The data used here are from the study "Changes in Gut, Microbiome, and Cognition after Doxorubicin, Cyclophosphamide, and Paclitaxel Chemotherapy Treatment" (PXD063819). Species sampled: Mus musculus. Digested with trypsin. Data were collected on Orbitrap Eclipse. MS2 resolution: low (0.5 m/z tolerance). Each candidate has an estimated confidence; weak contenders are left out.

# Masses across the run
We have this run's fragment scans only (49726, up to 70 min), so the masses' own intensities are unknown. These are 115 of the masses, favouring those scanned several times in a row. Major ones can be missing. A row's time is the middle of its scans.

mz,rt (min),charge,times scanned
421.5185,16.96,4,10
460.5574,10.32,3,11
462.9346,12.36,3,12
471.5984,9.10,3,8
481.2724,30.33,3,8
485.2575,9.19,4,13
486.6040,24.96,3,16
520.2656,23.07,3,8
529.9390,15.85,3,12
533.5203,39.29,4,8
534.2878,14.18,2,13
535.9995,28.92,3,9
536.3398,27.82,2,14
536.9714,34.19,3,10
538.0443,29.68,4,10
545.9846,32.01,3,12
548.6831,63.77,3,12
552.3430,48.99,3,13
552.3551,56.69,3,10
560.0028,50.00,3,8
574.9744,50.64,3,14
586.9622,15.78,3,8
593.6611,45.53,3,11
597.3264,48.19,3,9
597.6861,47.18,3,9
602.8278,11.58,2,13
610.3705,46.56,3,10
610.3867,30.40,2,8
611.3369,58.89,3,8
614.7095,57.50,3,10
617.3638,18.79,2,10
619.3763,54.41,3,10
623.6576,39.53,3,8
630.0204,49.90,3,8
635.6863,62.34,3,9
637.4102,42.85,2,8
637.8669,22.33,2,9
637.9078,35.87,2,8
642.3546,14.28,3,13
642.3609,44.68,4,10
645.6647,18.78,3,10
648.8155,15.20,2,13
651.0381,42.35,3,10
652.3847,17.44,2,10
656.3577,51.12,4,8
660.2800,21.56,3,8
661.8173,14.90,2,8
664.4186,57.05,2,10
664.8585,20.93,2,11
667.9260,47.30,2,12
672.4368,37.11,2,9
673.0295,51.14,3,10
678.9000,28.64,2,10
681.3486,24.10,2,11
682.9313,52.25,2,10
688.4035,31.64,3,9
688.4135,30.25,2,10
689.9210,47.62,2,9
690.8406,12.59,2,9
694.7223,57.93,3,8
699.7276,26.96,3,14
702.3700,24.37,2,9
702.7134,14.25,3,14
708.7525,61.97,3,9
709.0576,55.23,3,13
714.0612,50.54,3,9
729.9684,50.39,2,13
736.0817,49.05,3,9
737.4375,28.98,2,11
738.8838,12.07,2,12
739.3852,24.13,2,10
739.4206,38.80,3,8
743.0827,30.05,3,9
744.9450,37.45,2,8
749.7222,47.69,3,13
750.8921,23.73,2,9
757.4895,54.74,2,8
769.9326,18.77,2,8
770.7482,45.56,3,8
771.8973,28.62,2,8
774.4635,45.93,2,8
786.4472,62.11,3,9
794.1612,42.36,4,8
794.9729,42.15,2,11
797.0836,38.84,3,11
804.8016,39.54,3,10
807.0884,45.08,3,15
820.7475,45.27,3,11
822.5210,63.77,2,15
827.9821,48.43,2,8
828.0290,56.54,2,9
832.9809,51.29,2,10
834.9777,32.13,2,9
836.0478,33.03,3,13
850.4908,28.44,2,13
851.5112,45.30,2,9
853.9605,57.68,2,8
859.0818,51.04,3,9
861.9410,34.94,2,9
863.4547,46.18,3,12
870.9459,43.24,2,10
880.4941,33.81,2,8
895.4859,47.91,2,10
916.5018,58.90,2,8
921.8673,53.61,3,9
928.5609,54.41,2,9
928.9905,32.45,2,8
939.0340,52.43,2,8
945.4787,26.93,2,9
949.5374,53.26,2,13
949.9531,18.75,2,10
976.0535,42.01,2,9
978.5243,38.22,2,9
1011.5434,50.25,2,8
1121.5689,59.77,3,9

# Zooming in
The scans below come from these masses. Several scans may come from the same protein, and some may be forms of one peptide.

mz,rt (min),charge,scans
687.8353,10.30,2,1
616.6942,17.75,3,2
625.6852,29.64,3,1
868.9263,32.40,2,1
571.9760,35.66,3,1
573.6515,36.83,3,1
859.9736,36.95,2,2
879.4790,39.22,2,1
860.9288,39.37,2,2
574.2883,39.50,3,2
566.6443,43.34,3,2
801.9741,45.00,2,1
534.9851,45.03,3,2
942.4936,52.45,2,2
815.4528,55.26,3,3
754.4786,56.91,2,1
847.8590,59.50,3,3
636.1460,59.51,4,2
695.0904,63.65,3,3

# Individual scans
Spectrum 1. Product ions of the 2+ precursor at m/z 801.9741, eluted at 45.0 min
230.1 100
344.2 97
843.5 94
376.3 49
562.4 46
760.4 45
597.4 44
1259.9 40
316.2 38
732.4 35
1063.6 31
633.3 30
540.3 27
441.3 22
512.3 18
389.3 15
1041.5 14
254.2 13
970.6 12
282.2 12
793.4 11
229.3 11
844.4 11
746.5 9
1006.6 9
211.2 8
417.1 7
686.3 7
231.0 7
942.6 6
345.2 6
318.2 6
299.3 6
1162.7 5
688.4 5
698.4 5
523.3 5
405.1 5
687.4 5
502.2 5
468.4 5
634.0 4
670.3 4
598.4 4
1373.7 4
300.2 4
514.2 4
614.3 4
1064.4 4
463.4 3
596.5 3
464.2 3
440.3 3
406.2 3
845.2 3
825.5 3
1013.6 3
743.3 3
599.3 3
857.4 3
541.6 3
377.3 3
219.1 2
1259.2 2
Sequence: [+229.1629]-NPVGYPLAWK[+229.1629] (0.99)
From: Endoplasmic reticulum aminopeptidase 1 (Erap1, Q9EQH2)
Labelled peaks: 316.2 a1, 344.2 b1, 376.3 y1, 377.3 y1 iso1, 441.3 b2, 512.3 a3, 523.3 b3-NH3, 540.3 b3, 562.4 y2, 597.4 b4, 598.4 b4 iso1, 633.3 y3, 743.3 b5-NH3, 746.5 y4, 760.4 b5, 843.5 y5, 844.4 y5 iso1, 857.4 b6, 942.6 a7, 970.6 b7, 1006.6 y6, 1013.6 a8, 1041.5 b8, 1063.6 y7, 1162.7 y8, 1259.9 y9

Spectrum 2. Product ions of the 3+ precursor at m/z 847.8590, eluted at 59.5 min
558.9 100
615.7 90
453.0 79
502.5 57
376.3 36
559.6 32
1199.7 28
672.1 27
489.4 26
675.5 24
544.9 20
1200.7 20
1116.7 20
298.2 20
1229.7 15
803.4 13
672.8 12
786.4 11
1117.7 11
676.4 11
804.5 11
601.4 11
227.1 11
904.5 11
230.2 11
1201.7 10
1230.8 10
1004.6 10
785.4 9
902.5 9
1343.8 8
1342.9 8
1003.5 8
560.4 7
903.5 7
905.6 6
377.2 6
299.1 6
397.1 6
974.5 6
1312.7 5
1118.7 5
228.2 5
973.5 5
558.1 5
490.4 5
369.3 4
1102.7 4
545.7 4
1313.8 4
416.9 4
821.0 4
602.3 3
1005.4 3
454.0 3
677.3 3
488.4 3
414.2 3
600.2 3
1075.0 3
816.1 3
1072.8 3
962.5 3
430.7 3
Sequence: [+229.1629]-TK[+229.1629]TDVLILPEAVQWIK[+229.1629] (0.99)
From: Endoplasmic reticulum aminopeptidase 1 (Erap1, Q9EQH2)
Labelled peaks: 376.3 y1, 377.2 y1 iso1, 453.0 b4^2+, 489.4 y2, 490.4 y2 iso1, 502.5 b5^2+, 558.9 b6^2+, 615.7 b7^2+, 672.1 b8^2+, 675.5 y3, 676.4 y3 iso1, 785.4 b10^2+ or y4-H2O, 786.4 y4-NH3, 803.4 y4, 902.5 y5, 904.5 b4, 905.6 b4 iso1, 973.5 y6, 1003.5 b5, 1102.7 y7, 1116.7 b6, 1117.7 b6 iso1, 1199.7 y8, 1200.7 y8 iso1, 1229.7 b7, 1230.8 b7 iso1, 1312.7 y9, 1313.8 y9 iso1, 1342.9 b8, 1343.8 b8 iso1

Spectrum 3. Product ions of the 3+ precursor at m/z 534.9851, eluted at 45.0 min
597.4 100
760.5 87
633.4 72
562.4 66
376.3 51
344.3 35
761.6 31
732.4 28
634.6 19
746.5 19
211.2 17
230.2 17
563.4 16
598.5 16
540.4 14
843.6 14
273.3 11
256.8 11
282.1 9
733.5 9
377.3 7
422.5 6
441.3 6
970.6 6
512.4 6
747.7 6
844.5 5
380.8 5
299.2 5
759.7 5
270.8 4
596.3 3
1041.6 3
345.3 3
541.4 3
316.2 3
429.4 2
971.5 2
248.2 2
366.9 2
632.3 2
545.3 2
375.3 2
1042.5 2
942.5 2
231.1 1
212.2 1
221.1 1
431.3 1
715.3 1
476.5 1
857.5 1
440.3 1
Same neutral mass as scan 1, at another charge and at about the same time. Shared peaks include that scan's b6, b7, b8, y1, y2, y3, y4 and y5.
Sequence: [+229.1629]-NPVGYPLAWK[+229.1629] (0.99)
From: Endoplasmic reticulum aminopeptidase 1 (Erap1, Q9EQH2)
Labelled peaks: 316.2 a1, 344.3 b1, 376.3 y1, 377.3 y1 iso1, 380.8 b5^2+, 422.5 y5^2+, 429.4 b6^2+, 441.3 b2, 540.4 b3, 541.4 b3 iso1, 562.4 y2, 563.4 y2 iso1, 597.4 b4, 598.5 b4 iso1, 633.4 y3, 634.6 y3 iso1, 732.4 a5, 746.5 y4, 747.7 y4 iso1, 760.5 b5, 761.6 b5 iso1, 843.6 y5, 844.5 y5 iso1, 857.5 b6, 970.6 b7, 971.5 b7 iso1, 1041.6 b8, 1042.5 b8 iso1

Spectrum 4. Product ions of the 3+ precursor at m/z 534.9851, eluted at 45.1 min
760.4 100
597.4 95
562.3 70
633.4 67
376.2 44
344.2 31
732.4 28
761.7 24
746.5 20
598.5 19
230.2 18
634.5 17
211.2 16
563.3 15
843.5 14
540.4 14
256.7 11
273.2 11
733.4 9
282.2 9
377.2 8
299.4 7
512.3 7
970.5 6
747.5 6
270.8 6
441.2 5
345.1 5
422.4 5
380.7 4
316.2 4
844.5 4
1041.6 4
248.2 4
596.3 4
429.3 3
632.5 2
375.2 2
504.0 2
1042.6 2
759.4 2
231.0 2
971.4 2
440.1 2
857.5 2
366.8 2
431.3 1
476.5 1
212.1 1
The same precursor as scan 3 and at about the same time. Recurring here: scan 3's b7, b8, y1, y2, y3, y4, y5 and y5^2+.
Sequence: [+229.1629]-NPVGYPLAWK[+229.1629] (0.99)
From: Endoplasmic reticulum aminopeptidase 1 (Erap1, Q9EQH2)
Labelled peaks: 282.2 y2^2+, 316.2 a1, 344.2 b1, 376.2 y1, 377.2 y1 iso1, 380.7 b5^2+, 422.4 y5^2+, 429.3 b6^2+, 441.2 b2, 504.0 y6^2+, 540.4 b3, 562.3 y2, 563.3 y2 iso1, 597.4 b4, 598.5 b4 iso1, 633.4 y3, 634.5 y3 iso1, 732.4 a5, 746.5 y4, 747.5 y4 iso1, 760.4 b5, 843.5 y5, 844.5 y5 iso1, 857.5 b6, 970.5 b7, 971.4 b7 iso1, 1041.6 b8, 1042.6 b8 iso1

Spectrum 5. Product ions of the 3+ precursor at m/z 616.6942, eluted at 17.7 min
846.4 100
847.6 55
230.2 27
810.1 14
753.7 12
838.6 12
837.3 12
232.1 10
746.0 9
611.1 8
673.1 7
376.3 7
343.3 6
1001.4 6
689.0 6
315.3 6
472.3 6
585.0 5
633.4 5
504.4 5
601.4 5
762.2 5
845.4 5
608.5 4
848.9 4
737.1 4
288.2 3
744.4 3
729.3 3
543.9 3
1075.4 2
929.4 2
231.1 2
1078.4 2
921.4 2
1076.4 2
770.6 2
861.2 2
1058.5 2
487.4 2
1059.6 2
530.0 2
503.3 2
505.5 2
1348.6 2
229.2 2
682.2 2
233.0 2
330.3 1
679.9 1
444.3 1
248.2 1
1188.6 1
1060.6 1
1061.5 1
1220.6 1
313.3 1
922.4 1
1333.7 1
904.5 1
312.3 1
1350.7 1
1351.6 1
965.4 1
Sequence: [+229.1629]-IEEQK[+229.1629]EEQK[+229.1629] (0.99)
From: Cell division cycle and apoptosis regulator protein 1 (Ccar1, Q8CH18)
Labelled peaks: 315.3 a1, 343.3 b1, 376.3 y1, 472.3 b2, 504.4 y2, 505.5 y2 iso1, 543.9 b5^2+, 601.4 b3, 608.5 b6^2+, 633.4 y3, 673.1 b7^2+, 689.0 y7^2+, 729.3 b4, 737.1 b8^2+, 753.7 y8^2+

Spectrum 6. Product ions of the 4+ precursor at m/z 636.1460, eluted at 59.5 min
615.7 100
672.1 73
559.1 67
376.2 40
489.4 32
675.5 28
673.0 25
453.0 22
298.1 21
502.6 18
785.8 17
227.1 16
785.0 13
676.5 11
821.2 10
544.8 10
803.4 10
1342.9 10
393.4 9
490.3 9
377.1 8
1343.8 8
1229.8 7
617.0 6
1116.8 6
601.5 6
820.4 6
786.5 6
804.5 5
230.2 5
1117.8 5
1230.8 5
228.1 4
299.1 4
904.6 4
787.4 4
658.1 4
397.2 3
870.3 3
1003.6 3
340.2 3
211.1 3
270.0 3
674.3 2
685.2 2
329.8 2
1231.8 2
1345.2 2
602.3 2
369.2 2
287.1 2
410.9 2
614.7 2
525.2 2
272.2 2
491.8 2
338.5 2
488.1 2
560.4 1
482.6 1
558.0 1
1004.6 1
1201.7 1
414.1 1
The same neutral mass as scan 2, in a different charge state and at about the same time. Shared peaks include scan 2's b7, b7^2+, b8, b8^2+, y1, y2, y3 and y4.
Sequence: [+229.1629]-TK[+229.1629]TDVLILPEAVQWIK[+229.1629] (0.99)
From: Endoplasmic reticulum aminopeptidase 1 (Erap1, Q9EQH2)
Labelled peaks: 376.2 y1, 377.1 y1 iso1, 453.0 b4^2+, 489.4 y2, 490.3 y2 iso1, 502.6 b5^2+, 559.1 b6^2+, 615.7 b7^2+, 672.1 b8^2+, 675.5 y3, 676.5 y3 iso1, 785.0 b10^2+, 803.4 y4, 804.5 y4 iso1, 820.4 b11^2+, 870.3 b12^2+, 904.6 b4, 1003.6 b5, 1004.6 b5 iso1, 1116.8 b6, 1117.8 b6 iso1, 1229.8 b7, 1230.8 b7 iso1, 1342.9 b8, 1343.8 b8 iso1

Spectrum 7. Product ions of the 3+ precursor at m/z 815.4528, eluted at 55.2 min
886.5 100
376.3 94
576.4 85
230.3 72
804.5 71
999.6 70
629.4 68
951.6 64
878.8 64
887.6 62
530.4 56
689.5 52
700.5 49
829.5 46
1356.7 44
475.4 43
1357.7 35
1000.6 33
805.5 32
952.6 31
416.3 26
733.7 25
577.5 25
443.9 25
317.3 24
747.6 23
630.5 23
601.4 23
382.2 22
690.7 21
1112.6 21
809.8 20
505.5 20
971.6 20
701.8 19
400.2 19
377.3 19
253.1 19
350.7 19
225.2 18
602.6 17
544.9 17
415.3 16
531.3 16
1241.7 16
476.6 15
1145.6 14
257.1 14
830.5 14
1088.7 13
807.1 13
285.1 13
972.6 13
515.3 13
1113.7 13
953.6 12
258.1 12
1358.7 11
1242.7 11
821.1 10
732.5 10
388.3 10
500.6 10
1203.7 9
Sequence: [+229.1629]-SVNVAEGLIEDHFDITVK[+229.1629] (0.99)
From: Endoplasmic reticulum aminopeptidase 1 (Erap1, Q9EQH2)
Labelled peaks: 317.3 b1, 376.3 y1, 377.3 y1 iso1, 388.3 a2, 416.3 b2, 443.9 b7^2+, 475.4 y2, 476.6 y2 iso1, 530.4 b3, 531.3 b3 iso1, 544.9 y7^2+, 576.4 y3, 577.5 y3 iso1, 601.4 a4, 629.4 b4, 630.5 b4 iso1, 689.5 y4, 690.7 y4 iso1, 700.5 b5, 747.6 b12^2+, 804.5 y5, 805.5 y5 iso1, 809.8 prec-H2O^3+, 821.1 b13^2+, 829.5 b6, 830.5 b6 iso1, 878.8 b14^2+, 886.5 b7, 887.6 b7 iso1, 951.6 y6, 952.6 y6 iso1, 971.6 a8, 999.6 b8, 1000.6 b8 iso1, 1088.7 y7, 1112.6 b9, 1113.7 b9 iso1, 1203.7 y8, 1241.7 b10, 1242.7 b10 iso1, 1356.7 b11, 1357.7 b11 iso1

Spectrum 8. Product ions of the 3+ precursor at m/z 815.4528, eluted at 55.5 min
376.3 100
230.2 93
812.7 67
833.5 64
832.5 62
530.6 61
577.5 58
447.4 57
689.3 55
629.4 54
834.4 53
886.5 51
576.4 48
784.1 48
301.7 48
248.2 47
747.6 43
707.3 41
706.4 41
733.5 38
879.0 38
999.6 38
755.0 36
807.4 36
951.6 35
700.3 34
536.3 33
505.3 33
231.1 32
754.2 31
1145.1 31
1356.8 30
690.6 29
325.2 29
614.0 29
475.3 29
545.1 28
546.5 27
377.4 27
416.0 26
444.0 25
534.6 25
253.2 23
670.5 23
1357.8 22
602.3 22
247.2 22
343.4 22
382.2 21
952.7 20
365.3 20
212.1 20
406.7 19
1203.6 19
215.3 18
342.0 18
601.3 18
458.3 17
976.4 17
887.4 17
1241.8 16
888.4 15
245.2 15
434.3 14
The same precursor as scan 7 and at about the same time. Shared peaks include that scan's b11, b12^2+, y1, y2, y3, y6, y7^2+ and y8.
Sequence: [+229.1629]-SVNVAEGLIEDHFDITVK[+229.1629] (0.99)
From: Endoplasmic reticulum aminopeptidase 1 (Erap1, Q9EQH2)
Labelled peaks: 376.3 y1, 377.4 y1 iso1, 444.0 b7^2+, 458.3 y2-NH3, 475.3 y2, 545.1 y7^2+, 576.4 y3, 602.3 y8^2+, 629.4 b4, 700.3 b5, 747.6 b12^2+, 886.5 b7, 887.4 b7 iso1, 951.6 y6, 952.7 y6 iso1, 999.6 b8, 1203.6 y8, 1241.8 b10, 1356.8 b11, 1357.8 b11 iso1

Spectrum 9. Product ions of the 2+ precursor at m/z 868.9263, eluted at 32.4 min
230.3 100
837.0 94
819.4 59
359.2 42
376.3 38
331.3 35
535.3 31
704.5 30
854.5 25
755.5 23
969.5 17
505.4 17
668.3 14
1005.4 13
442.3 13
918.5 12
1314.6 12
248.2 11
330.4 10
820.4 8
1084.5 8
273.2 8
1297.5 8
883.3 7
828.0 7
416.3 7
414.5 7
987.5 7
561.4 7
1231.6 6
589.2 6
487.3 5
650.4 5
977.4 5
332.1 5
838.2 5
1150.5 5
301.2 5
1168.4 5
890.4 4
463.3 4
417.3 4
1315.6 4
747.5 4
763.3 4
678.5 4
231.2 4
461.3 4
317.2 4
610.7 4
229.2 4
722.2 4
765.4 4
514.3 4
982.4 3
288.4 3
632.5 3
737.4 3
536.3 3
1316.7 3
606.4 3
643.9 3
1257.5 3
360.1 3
Sequence: [+229.1629]-EM[+15.9949]FDDVSYEK[+229.1629] (0.99)
From: Endoplasmic reticulum aminopeptidase 1 (Erap1, Q9EQH2)
Labelled peaks: 331.3 a1, 359.2 b1, 360.1 b1 iso1, 376.3 y1, 487.3 y2-H2O, 505.4 y2, 650.4 y3-H2O, 668.3 y3, 737.4 y4-H2O, 755.5 y4, 854.5 y5, 883.3 b5, 969.5 y6, 982.4 b6, 1084.5 y7, 1231.6 y8

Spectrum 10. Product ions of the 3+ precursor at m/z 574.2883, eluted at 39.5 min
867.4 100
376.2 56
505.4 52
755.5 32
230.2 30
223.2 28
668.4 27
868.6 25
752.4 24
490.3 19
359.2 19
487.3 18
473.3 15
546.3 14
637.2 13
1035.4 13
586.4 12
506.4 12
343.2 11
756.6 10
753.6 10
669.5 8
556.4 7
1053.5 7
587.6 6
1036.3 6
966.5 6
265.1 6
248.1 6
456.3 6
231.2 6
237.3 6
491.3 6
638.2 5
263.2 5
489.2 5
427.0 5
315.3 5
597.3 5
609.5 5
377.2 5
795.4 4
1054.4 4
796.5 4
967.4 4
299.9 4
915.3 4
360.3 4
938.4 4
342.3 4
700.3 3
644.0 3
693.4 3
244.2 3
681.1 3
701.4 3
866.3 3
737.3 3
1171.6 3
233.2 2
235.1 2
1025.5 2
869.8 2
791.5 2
Compared with scan 9, this peptide measures about 15.99 Da lighter. Recurring here: that scan's b1, y1, y2, y3 and y4. Moved by the same mass: scan 9's b5 to 867.4, b6 to 966.5.
Sequence: [+229.1629]-EMFDDVSYEK[+229.1629] (0.99)
From: Endoplasmic reticulum aminopeptidase 1 (Erap1, Q9EQH2)
Labelled peaks: 359.2 b1, 360.3 b1 iso1, 376.2 y1, 377.2 y1 iso1, 487.3 y2-H2O, 490.3 b2, 491.3 b2 iso1, 505.4 y2, 506.4 y2 iso1, 637.2 b3, 638.2 b3 iso1, 668.4 y3, 669.5 y3 iso1, 752.4 b4, 755.5 y4, 756.6 y4 iso1, 867.4 b5, 868.6 b5 iso1, 966.5 b6, 967.4 b6 iso1, 1035.4 b7-H2O, 1036.3 b7-H2O iso1, 1053.5 b7, 1054.4 b7 iso1

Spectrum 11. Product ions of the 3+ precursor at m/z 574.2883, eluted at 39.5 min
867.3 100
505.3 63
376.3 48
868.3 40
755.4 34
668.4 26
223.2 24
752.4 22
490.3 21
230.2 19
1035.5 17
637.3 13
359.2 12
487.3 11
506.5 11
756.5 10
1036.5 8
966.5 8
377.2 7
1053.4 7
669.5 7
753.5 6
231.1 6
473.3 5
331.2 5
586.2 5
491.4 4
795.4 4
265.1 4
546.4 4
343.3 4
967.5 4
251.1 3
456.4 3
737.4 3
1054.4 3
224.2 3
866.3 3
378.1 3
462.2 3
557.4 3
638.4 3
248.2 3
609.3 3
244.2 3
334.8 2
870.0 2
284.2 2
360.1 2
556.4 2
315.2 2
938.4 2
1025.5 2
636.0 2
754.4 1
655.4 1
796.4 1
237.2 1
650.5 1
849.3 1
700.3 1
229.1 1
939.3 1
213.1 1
Same precursor as scan 10 and at about the same time. Recurring here: that scan's b4, b5, b6, b7, y1, y2, y3 and y4.
Sequence: [+229.1629]-EMFDDVSYEK[+229.1629] (0.99)
From: Endoplasmic reticulum aminopeptidase 1 (Erap1, Q9EQH2)
Labelled peaks: 331.2 a1, 334.8 y3^2+, 359.2 b1, 360.1 b1 iso1, 376.3 y1, 377.2 y1 iso1, 462.2 a2, 487.3 y2-H2O, 490.3 b2, 491.4 b2 iso1, 505.3 y2, 506.5 y2 iso1, 609.3 a3, 637.3 b3, 638.4 b3 iso1, 668.4 y3, 669.5 y3 iso1, 737.4 y4-H2O, 752.4 b4, 753.5 b4 iso1, 755.4 y4, 756.5 y4 iso1, 867.3 b5, 868.3 b5 iso1, 966.5 b6, 967.5 b6 iso1, 1035.5 b7-H2O, 1036.5 b7-H2O iso1, 1053.4 b7, 1054.4 b7 iso1

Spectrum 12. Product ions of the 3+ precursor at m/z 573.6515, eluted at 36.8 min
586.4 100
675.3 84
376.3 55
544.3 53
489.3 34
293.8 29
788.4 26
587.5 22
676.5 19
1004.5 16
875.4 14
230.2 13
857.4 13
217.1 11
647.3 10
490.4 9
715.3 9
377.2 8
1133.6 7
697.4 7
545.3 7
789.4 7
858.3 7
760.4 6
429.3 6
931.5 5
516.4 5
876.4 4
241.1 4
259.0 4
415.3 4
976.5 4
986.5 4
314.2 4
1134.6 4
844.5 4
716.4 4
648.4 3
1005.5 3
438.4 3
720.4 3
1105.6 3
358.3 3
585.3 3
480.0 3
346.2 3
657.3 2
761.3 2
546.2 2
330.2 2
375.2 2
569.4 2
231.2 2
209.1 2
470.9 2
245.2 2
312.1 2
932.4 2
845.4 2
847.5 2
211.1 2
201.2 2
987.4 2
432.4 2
Sequence: [+229.1629]-GAGEMLSEEPLK[+229.1629] (0.99)
From: Endoplasmic reticulum aminopeptidase 1 (Erap1, Q9EQH2)
Labelled peaks: 245.2 y2^2+, 293.8 y3^2+, 330.2 a2, 376.3 y1, 377.2 y1 iso1, 415.3 b3, 429.3 b7-H2O^2+, 438.4 b7^2+, 489.3 y2, 490.4 y2 iso1, 544.3 b4, 545.3 b4 iso1, 569.4 y3-NH3, 586.4 y3, 587.5 y3 iso1, 647.3 a5, 657.3 b5-H2O, 675.3 b5, 676.5 b5 iso1, 697.4 y4-H2O, 715.3 y4, 716.4 y4 iso1, 788.4 b6, 789.4 b6 iso1, 844.5 y5, 845.4 y5 iso1, 857.4 b7-H2O, 858.3 b7-H2O iso1, 875.4 b7, 876.4 b7 iso1, 931.5 y6, 932.4 y6 iso1, 986.5 b8-H2O, 987.4 b8-H2O iso1, 1004.5 b8, 1005.5 b8 iso1, 1133.6 b9, 1134.6 b9 iso1

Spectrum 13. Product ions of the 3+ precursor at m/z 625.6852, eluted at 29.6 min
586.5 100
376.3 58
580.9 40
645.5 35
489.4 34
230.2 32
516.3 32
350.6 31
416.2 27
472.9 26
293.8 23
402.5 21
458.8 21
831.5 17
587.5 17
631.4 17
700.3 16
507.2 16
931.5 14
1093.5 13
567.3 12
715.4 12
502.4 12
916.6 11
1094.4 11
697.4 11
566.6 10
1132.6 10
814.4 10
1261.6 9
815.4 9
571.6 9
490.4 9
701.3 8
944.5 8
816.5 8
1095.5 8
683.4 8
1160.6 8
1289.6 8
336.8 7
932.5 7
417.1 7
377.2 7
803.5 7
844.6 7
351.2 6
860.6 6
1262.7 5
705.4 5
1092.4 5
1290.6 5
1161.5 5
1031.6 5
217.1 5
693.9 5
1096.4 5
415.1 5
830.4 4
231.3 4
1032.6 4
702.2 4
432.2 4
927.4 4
Compared with scan 12, this peptide measures about 156.10 Da heavier. Recurring here: scan 12's y1, y2, y3, y3^2+, y4, y5 and y6. Moved by the same mass, divided by the ion's charge: that scan's b4 to 700.3 (b5 here), b5 to 831.5 (b6 here), b6 to 944.5 (b7 here), b7 to 1031.6 (b8 here), b7^2+ to 516.3 (b8^2+ here).
Sequence: [+229.1629]-RGAGEMLSEEPLK[+229.1629] (0.99)
From: Endoplasmic reticulum aminopeptidase 1 (Erap1, Q9EQH2)
Labelled peaks: 293.8 y3^2+, 350.6 b5^2+, 376.3 y1, 377.2 y1 iso1, 416.2 b6^2+, 472.9 b7^2+, 489.4 y2, 490.4 y2 iso1, 507.2 b8-H2O^2+, 516.3 b8^2+, 580.9 b9^2+, 586.5 y3, 587.5 y3 iso1, 645.5 b10^2+, 683.4 b5-NH3, 693.9 b11^2+, 697.4 y4-H2O, 700.3 b5, 701.3 b5 iso1, 715.4 y4, 814.4 b6-NH3, 831.5 b6, 844.6 y5, 931.5 y6, 932.5 y6 iso1, 944.5 b7, 1031.6 b8, 1032.6 b8 iso1, 1160.6 b9, 1161.5 b9 iso1, 1289.6 b10, 1290.6 b10 iso1

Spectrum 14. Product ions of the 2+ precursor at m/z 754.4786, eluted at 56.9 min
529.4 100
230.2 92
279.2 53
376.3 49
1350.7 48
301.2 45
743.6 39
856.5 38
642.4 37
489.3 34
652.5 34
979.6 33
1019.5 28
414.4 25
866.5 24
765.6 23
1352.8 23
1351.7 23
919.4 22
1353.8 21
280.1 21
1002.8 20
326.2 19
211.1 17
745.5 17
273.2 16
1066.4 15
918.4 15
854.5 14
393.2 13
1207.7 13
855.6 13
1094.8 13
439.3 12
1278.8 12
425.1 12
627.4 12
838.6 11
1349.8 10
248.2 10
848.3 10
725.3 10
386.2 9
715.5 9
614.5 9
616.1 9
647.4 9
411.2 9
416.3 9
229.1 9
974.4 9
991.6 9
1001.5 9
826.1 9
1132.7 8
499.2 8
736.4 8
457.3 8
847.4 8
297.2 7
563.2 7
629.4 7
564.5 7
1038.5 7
Sequence: [+229.1629]-ALDLTLYLK[+229.1629] (0.99)
From: Endoplasmic reticulum aminopeptidase 1 (Erap1, Q9EQH2)
Labelled peaks: 273.2 a1, 301.2 b1, 376.3 y1, 386.2 a2, 414.4 b2, 489.3 y2, 529.4 b3, 642.4 b4, 652.5 y3, 725.3 b5-H2O, 743.6 b5, 745.5 prec-H2O^2+, 765.6 y4, 838.6 b6-H2O, 856.5 b6, 866.5 y5, 979.6 y6, 991.6 a7, 1001.5 b7-H2O, 1019.5 b7, 1094.8 y7, 1132.7 b8, 1207.7 y8

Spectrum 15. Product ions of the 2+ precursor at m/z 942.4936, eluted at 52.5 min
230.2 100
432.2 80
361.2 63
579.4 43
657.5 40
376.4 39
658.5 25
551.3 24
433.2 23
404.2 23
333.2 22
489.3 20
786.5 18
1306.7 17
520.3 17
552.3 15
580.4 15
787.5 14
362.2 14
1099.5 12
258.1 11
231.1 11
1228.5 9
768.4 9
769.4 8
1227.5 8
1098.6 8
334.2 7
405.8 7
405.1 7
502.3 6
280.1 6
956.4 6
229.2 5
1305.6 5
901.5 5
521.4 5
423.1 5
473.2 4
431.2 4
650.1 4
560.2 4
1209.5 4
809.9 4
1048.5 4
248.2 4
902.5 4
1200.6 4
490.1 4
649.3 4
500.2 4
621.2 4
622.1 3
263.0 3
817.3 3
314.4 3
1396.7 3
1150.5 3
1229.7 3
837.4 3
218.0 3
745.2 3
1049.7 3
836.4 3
Sequence: [+229.1629]-MAFPC[+57.0215]FDEPALK[+229.1629] (0.99)
From: Endoplasmic reticulum aminopeptidase 1 (Erap1, Q9EQH2)
Labelled peaks: 333.2 a1, 361.2 b1, 362.2 b1 iso1, 376.4 y1, 404.2 a2, 432.2 b2, 433.2 b2 iso1, 489.3 y2, 490.1 y2 iso1, 551.3 a3, 579.4 b3, 580.4 b3 iso1, 657.5 y4, 768.4 y5-H2O, 786.5 y5, 836.4 b5, 901.5 y6, 1048.5 y7, 1049.7 y7 iso1, 1098.6 b7, 1209.5 b8-H2O, 1227.5 b8, 1305.6 y9, 1306.7 b9-H2O

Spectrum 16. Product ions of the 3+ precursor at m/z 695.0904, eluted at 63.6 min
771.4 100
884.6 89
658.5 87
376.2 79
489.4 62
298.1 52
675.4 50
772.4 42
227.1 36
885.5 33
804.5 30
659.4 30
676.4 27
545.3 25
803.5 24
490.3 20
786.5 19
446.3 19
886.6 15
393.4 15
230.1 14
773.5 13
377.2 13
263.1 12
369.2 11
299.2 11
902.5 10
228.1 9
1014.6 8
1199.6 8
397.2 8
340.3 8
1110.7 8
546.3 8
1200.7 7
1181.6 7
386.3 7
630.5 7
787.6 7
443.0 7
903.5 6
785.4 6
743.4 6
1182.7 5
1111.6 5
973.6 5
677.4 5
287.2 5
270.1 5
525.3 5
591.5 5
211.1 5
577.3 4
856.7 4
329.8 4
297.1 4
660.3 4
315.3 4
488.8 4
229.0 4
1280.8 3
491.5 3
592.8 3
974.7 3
Compared with scan 6, the neutral mass is about 458.31 Da lighter. Recurring here: that scan's y1, y2, y3 and y4. Moved by the same mass: scan 6's b4 to 446.3 (b2 here), b5 to 545.3 (b3 here), b6 to 658.5 (b4 here), b7 to 771.4 (b5 here), b8 to 884.6 (b6 here).
Sequence: [+229.1629]-TDVLILPEAVQWIK[+229.1629] (0.99)
From: Endoplasmic reticulum aminopeptidase 1 (Erap1, Q9EQH2)
Labelled peaks: 376.2 y1, 377.2 y1 iso1, 446.3 b2, 489.4 y2, 490.3 y2 iso1, 545.3 b3, 546.3 b3 iso1, 630.5 a4, 658.5 b4, 659.4 b4 iso1, 675.4 y3, 676.4 y3 iso1, 771.4 b5, 772.4 b5 iso1, 785.4 y4-H2O, 786.5 y4-NH3, 787.6 y4-NH3 iso1, 803.5 y4, 884.6 b6, 885.5 b6 iso1, 902.5 y5, 903.5 y5 iso1, 973.6 y6, 974.7 y6 iso1, 1110.7 b8, 1111.6 b8 iso1, 1181.6 b9, 1199.6 y8, 1200.7 y8 iso1, 1280.8 b10

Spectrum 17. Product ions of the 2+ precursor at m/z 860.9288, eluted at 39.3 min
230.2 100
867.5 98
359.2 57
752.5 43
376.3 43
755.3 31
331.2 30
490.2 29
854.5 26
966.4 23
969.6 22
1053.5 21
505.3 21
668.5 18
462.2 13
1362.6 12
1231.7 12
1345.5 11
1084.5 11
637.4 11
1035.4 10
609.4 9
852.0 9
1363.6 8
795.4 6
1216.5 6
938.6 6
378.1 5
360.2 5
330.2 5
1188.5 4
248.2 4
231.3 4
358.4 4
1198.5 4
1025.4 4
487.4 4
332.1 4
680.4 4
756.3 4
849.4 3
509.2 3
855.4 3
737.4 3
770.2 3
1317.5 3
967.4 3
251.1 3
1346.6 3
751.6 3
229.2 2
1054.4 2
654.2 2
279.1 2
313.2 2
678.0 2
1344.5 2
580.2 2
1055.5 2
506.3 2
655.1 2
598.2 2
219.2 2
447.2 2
The same neutral mass as scan 10, at another charge and at about the same time. Recurring here: scan 10's b4, b5, b6, b7, y1, y2, y3 and y4.
Sequence: [+229.1629]-EMFDDVSYEK[+229.1629] (0.99)
From: Endoplasmic reticulum aminopeptidase 1 (Erap1, Q9EQH2)
Labelled peaks: 331.2 a1, 359.2 b1, 360.2 b1 iso1, 376.3 y1, 462.2 a2, 487.4 y2-H2O, 490.2 b2, 505.3 y2, 506.3 y2 iso1, 609.4 a3, 637.4 b3, 668.5 y3, 737.4 y4-H2O, 752.5 b4, 755.3 y4, 756.3 y4 iso1, 849.4 b5-H2O, 852.0 prec-H2O^2+, 854.5 y5, 855.4 y5 iso1, 867.5 b5, 966.4 b6, 967.4 b6 iso1, 969.6 y6, 1025.4 a7, 1035.4 b7-H2O, 1053.5 b7, 1054.4 b7 iso1, 1084.5 y7, 1188.5 a8, 1198.5 b8-H2O, 1216.5 b8, 1231.7 y8, 1317.5 a9, 1345.5 b9, 1346.6 b9 iso1, 1362.6 y9, 1363.6 y9 iso1

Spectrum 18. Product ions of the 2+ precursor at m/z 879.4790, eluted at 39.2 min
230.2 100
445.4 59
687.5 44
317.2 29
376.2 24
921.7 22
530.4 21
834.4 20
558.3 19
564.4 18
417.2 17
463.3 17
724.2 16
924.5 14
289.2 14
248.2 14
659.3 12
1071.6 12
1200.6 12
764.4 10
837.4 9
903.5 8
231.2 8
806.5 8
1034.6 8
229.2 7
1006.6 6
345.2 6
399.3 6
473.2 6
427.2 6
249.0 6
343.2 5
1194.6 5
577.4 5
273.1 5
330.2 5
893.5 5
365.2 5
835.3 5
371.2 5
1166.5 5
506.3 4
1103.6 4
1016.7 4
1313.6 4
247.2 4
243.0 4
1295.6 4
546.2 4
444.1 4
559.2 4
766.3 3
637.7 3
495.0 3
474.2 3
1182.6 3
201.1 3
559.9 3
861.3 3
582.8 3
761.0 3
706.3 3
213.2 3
Sequence: [+229.1629]-SQIEFSLC[+57.0215]TSK[+229.1629] (0.99)
From: Endoplasmic reticulum aminopeptidase 1 (Erap1, Q9EQH2)
Labelled peaks: 289.2 a1, 317.2 b1, 376.2 y1, 417.2 a2, 427.2 b2-H2O, 445.4 b2, 463.3 y2, 530.4 a3, 558.3 b3, 559.2 b3 iso1, 564.4 y3, 659.3 a4, 687.5 b4, 706.3 y4-H2O, 724.2 y4, 806.5 a5, 834.4 b5, 835.3 b5 iso1, 837.4 y5, 893.5 a6, 903.5 b6-H2O, 921.7 b6, 924.5 y6, 1006.6 a7, 1034.6 b7, 1071.6 y7, 1182.6 y8-H2O, 1194.6 b8, 1200.6 y8, 1295.6 b9, 1313.6 y9

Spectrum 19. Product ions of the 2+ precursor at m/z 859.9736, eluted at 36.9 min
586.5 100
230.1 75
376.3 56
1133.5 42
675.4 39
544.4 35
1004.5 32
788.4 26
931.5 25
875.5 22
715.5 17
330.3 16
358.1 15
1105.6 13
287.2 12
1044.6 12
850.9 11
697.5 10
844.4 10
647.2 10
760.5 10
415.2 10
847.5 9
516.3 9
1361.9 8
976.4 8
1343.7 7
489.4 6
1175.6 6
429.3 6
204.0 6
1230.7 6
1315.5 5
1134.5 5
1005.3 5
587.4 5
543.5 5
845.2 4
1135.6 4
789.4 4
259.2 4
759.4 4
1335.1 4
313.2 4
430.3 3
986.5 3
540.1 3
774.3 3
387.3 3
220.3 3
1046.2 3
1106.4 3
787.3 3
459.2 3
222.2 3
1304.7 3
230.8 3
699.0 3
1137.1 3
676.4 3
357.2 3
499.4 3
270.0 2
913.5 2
The same neutral mass as scan 12, at another charge and at about the same time. Shared peaks include scan 12's b8, b9, y1, y2, y3, y4, y5 and y6.
Sequence: [+229.1629]-GAGEMLSEEPLK[+229.1629] (0.99)
From: Endoplasmic reticulum aminopeptidase 1 (Erap1, Q9EQH2)
Labelled peaks: 259.2 a1, 287.2 b1, 330.3 a2, 358.1 b2, 376.3 y1, 387.3 a3, 415.2 b3, 489.4 y2, 516.3 a4, 544.4 b4, 586.5 y3, 587.4 y3 iso1, 647.2 a5, 675.4 b5, 676.4 b5 iso1, 697.5 y4-H2O, 715.5 y4, 760.5 a6, 788.4 b6, 789.4 b6 iso1, 844.4 y5, 847.5 a7, 850.9 prec-H2O^2+, 875.5 b7, 913.5 y6-H2O, 931.5 y6, 986.5 b8-H2O, 1004.5 b8, 1005.3 b8 iso1, 1044.6 y7, 1105.6 a9, 1133.5 b9, 1134.5 b9 iso1, 1175.6 y8, 1230.7 b10, 1304.7 y9

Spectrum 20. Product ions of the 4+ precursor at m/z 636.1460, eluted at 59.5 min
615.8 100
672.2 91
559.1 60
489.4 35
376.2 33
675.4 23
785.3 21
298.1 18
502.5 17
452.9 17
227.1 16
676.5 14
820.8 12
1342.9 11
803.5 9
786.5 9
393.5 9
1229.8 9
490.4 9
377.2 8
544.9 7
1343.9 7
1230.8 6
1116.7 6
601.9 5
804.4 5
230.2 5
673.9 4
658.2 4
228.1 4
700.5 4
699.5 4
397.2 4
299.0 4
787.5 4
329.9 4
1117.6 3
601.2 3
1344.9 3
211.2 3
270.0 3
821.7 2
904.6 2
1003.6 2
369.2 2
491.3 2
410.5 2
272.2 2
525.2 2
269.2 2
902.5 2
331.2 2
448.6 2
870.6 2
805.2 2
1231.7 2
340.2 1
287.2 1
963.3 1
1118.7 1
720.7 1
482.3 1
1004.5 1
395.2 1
Same precursor as scan 6 and at about the same time. Shared peaks include scan 6's b8, b8^2+, b10^2+, b11^2+, y1, y2, y3 and y4.
Sequence: [+229.1629]-TK[+229.1629]TDVLILPEAVQWIK[+229.1629] (0.99)
From: Endoplasmic reticulum aminopeptidase 1 (Erap1, Q9EQH2)
Labelled peaks: 331.2 b1, 376.2 y1, 377.2 y1 iso1, 452.9 b4^2+, 489.4 y2, 490.4 y2 iso1, 502.5 b5^2+, 559.1 b6^2+, 615.8 b7^2+, 672.2 b8^2+, 675.4 y3, 785.3 b10^2+, 803.5 y4, 804.4 y4 iso1, 820.8 b11^2+, 904.6 b4, 1003.6 b5, 1004.5 b5 iso1, 1116.7 b6, 1117.6 b6 iso1, 1229.8 b7, 1230.8 b7 iso1, 1342.9 b8, 1343.9 b8 iso1

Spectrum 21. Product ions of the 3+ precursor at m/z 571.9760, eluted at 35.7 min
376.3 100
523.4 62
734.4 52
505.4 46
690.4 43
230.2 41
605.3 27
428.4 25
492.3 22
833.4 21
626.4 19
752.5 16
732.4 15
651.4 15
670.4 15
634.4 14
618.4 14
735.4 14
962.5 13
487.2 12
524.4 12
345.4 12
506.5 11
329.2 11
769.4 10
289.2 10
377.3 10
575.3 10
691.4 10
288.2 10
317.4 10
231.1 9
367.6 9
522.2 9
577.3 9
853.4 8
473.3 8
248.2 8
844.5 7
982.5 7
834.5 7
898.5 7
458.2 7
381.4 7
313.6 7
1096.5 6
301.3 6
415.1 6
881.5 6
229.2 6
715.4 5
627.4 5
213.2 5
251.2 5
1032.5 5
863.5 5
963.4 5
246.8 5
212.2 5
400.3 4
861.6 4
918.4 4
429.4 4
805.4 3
Sequence: [+229.1629]-DM[+15.9949]IEVETQFK[+229.1629] (0.99)
From: Endoplasmic reticulum aminopeptidase 1 (Erap1, Q9EQH2)
Labelled peaks: 376.3 y1, 377.3 y1 iso1, 492.3 b2, 505.4 y2-H2O, 506.5 y2-H2O iso1, 523.4 y2, 524.4 y2 iso1, 577.3 a3, 605.3 b3, 634.4 y3-NH3, 651.4 y3, 734.4 b4, 752.5 y4, 833.4 b5, 834.5 b5 iso1, 863.5 y5-H2O, 881.5 y5, 962.5 b6, 963.4 b6 iso1

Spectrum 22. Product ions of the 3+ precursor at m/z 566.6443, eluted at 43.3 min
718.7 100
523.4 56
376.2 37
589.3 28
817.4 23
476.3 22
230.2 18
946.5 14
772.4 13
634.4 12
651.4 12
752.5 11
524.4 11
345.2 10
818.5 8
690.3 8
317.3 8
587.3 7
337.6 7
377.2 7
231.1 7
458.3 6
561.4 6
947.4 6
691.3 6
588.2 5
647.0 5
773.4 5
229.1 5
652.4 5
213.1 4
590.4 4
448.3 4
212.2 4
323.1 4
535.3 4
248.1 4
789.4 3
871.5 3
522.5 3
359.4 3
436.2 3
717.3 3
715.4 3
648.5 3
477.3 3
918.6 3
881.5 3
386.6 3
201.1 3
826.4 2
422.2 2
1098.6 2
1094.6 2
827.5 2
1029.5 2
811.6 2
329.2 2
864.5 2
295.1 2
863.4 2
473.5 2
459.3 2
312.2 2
Relative to scan 21, this peptide measures about 16.00 Da lighter. Shared peaks include scan 21's y1, y2, y3, y4 and y5. Shifted by that mass: scan 21's b2 to 476.3, b3 to 589.3, b5 to 817.4, b6 to 946.5.
Sequence: [+229.1629]-DMIEVETQFK[+229.1629] (0.99)
From: Endoplasmic reticulum aminopeptidase 1 (Erap1, Q9EQH2)
Labelled peaks: 345.2 b1, 376.2 y1, 377.2 y1 iso1, 448.3 a2, 476.3 b2, 477.3 b2 iso1, 523.4 y2, 561.4 a3, 589.3 b3, 590.4 b3 iso1, 634.4 y3-NH3, 651.4 y3, 652.4 y3 iso1, 752.5 y4, 817.4 b5, 818.5 b5 iso1, 864.5 y5-NH3, 881.5 y5, 946.5 b6, 947.4 b6 iso1, 1029.5 b7-H2O

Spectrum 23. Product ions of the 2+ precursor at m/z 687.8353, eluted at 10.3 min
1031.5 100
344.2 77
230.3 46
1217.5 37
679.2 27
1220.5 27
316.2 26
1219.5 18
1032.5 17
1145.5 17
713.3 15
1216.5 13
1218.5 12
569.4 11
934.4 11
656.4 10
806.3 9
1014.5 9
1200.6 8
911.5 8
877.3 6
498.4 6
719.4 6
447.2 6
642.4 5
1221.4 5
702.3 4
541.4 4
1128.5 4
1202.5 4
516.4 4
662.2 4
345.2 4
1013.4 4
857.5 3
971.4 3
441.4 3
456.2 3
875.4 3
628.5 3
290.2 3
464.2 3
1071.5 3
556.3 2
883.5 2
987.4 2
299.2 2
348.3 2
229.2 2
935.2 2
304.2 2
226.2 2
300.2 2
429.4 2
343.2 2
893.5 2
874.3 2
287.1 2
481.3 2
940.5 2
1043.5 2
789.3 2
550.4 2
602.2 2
Sequence: [+229.1629]-NPGASGPTC[+57.0215]ER (0.99)
From: Integrin beta-6 (Itgb6, Q9Z0T9)
Labelled peaks: 287.1 y2-NH3, 304.2 y2, 316.2 a1, 344.2 b1, 441.4 b2, 447.2 y3-NH3, 464.2 y3, 481.3 b3-NH3, 498.4 b3, 516.4 y10^2+, 541.4 a4, 569.4 b4, 628.5 a5, 656.4 b5, 662.2 y5, 702.3 y6-NH3, 713.3 b6, 719.4 y6, 806.3 y7, 877.3 y8, 883.5 a8, 893.5 b8-H2O, 911.5 b8, 934.4 y9, 1013.4 y10-H2O, 1014.5 y10-NH3, 1031.5 y10, 1032.5 y10 iso1, 1071.5 b9, 1200.6 b10

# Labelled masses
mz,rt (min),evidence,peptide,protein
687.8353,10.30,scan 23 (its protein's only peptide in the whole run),[+229.1629]-NPGASGPTC[+57.0215]ER,Itgb6 (rests on one peptide)
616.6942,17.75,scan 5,[+229.1629]-IEEQK[+229.1629]EEQK[+229.1629],Ccar1
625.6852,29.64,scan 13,[+229.1629]-RGAGEMLSEEPLK[+229.1629],Erap1
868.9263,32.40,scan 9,[+229.1629]-EM[+15.9949]FDDVSYEK[+229.1629],Erap1
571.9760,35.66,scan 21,[+229.1629]-DM[+15.9949]IEVETQFK[+229.1629],Erap1
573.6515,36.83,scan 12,[+229.1629]-GAGEMLSEEPLK[+229.1629],Erap1
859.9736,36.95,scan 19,[+229.1629]-GAGEMLSEEPLK[+229.1629],Erap1
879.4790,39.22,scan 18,[+229.1629]-SQIEFSLC[+57.0215]TSK[+229.1629],Erap1
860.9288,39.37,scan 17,[+229.1629]-EMFDDVSYEK[+229.1629],Erap1
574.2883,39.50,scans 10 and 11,[+229.1629]-EMFDDVSYEK[+229.1629],Erap1
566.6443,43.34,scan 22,[+229.1629]-DMIEVETQFK[+229.1629],Erap1
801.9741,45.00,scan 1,[+229.1629]-NPVGYPLAWK[+229.1629],Erap1
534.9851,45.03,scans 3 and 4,[+229.1629]-NPVGYPLAWK[+229.1629],Erap1
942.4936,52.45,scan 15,[+229.1629]-MAFPC[+57.0215]FDEPALK[+229.1629],Erap1
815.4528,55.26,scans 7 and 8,[+229.1629]-SVNVAEGLIEDHFDITVK[+229.1629],Erap1
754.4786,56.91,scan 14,[+229.1629]-ALDLTLYLK[+229.1629],Erap1
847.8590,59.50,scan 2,[+229.1629]-TK[+229.1629]TDVLILPEAVQWIK[+229.1629],Erap1
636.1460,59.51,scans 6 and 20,[+229.1629]-TK[+229.1629]TDVLILPEAVQWIK[+229.1629],Erap1
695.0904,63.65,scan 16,[+229.1629]-TDVLILPEAVQWIK[+229.1629],Erap1

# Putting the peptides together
- Scans 1, 2, 3, 4, 6, 7, 8, 9, 10, 11, 12, 13, 14, 15, 16, 17, 18, 19, 20, 21 and 22: 11 peptides of Endoplasmic reticulum aminopeptidase 1 (Erap1, Q9EQH2). These scans cover residues 98-110, 178-189, 213-230, 420-429, 573-588, 646-654, 680-689, 788-798 and 831-840 of its 930 residues.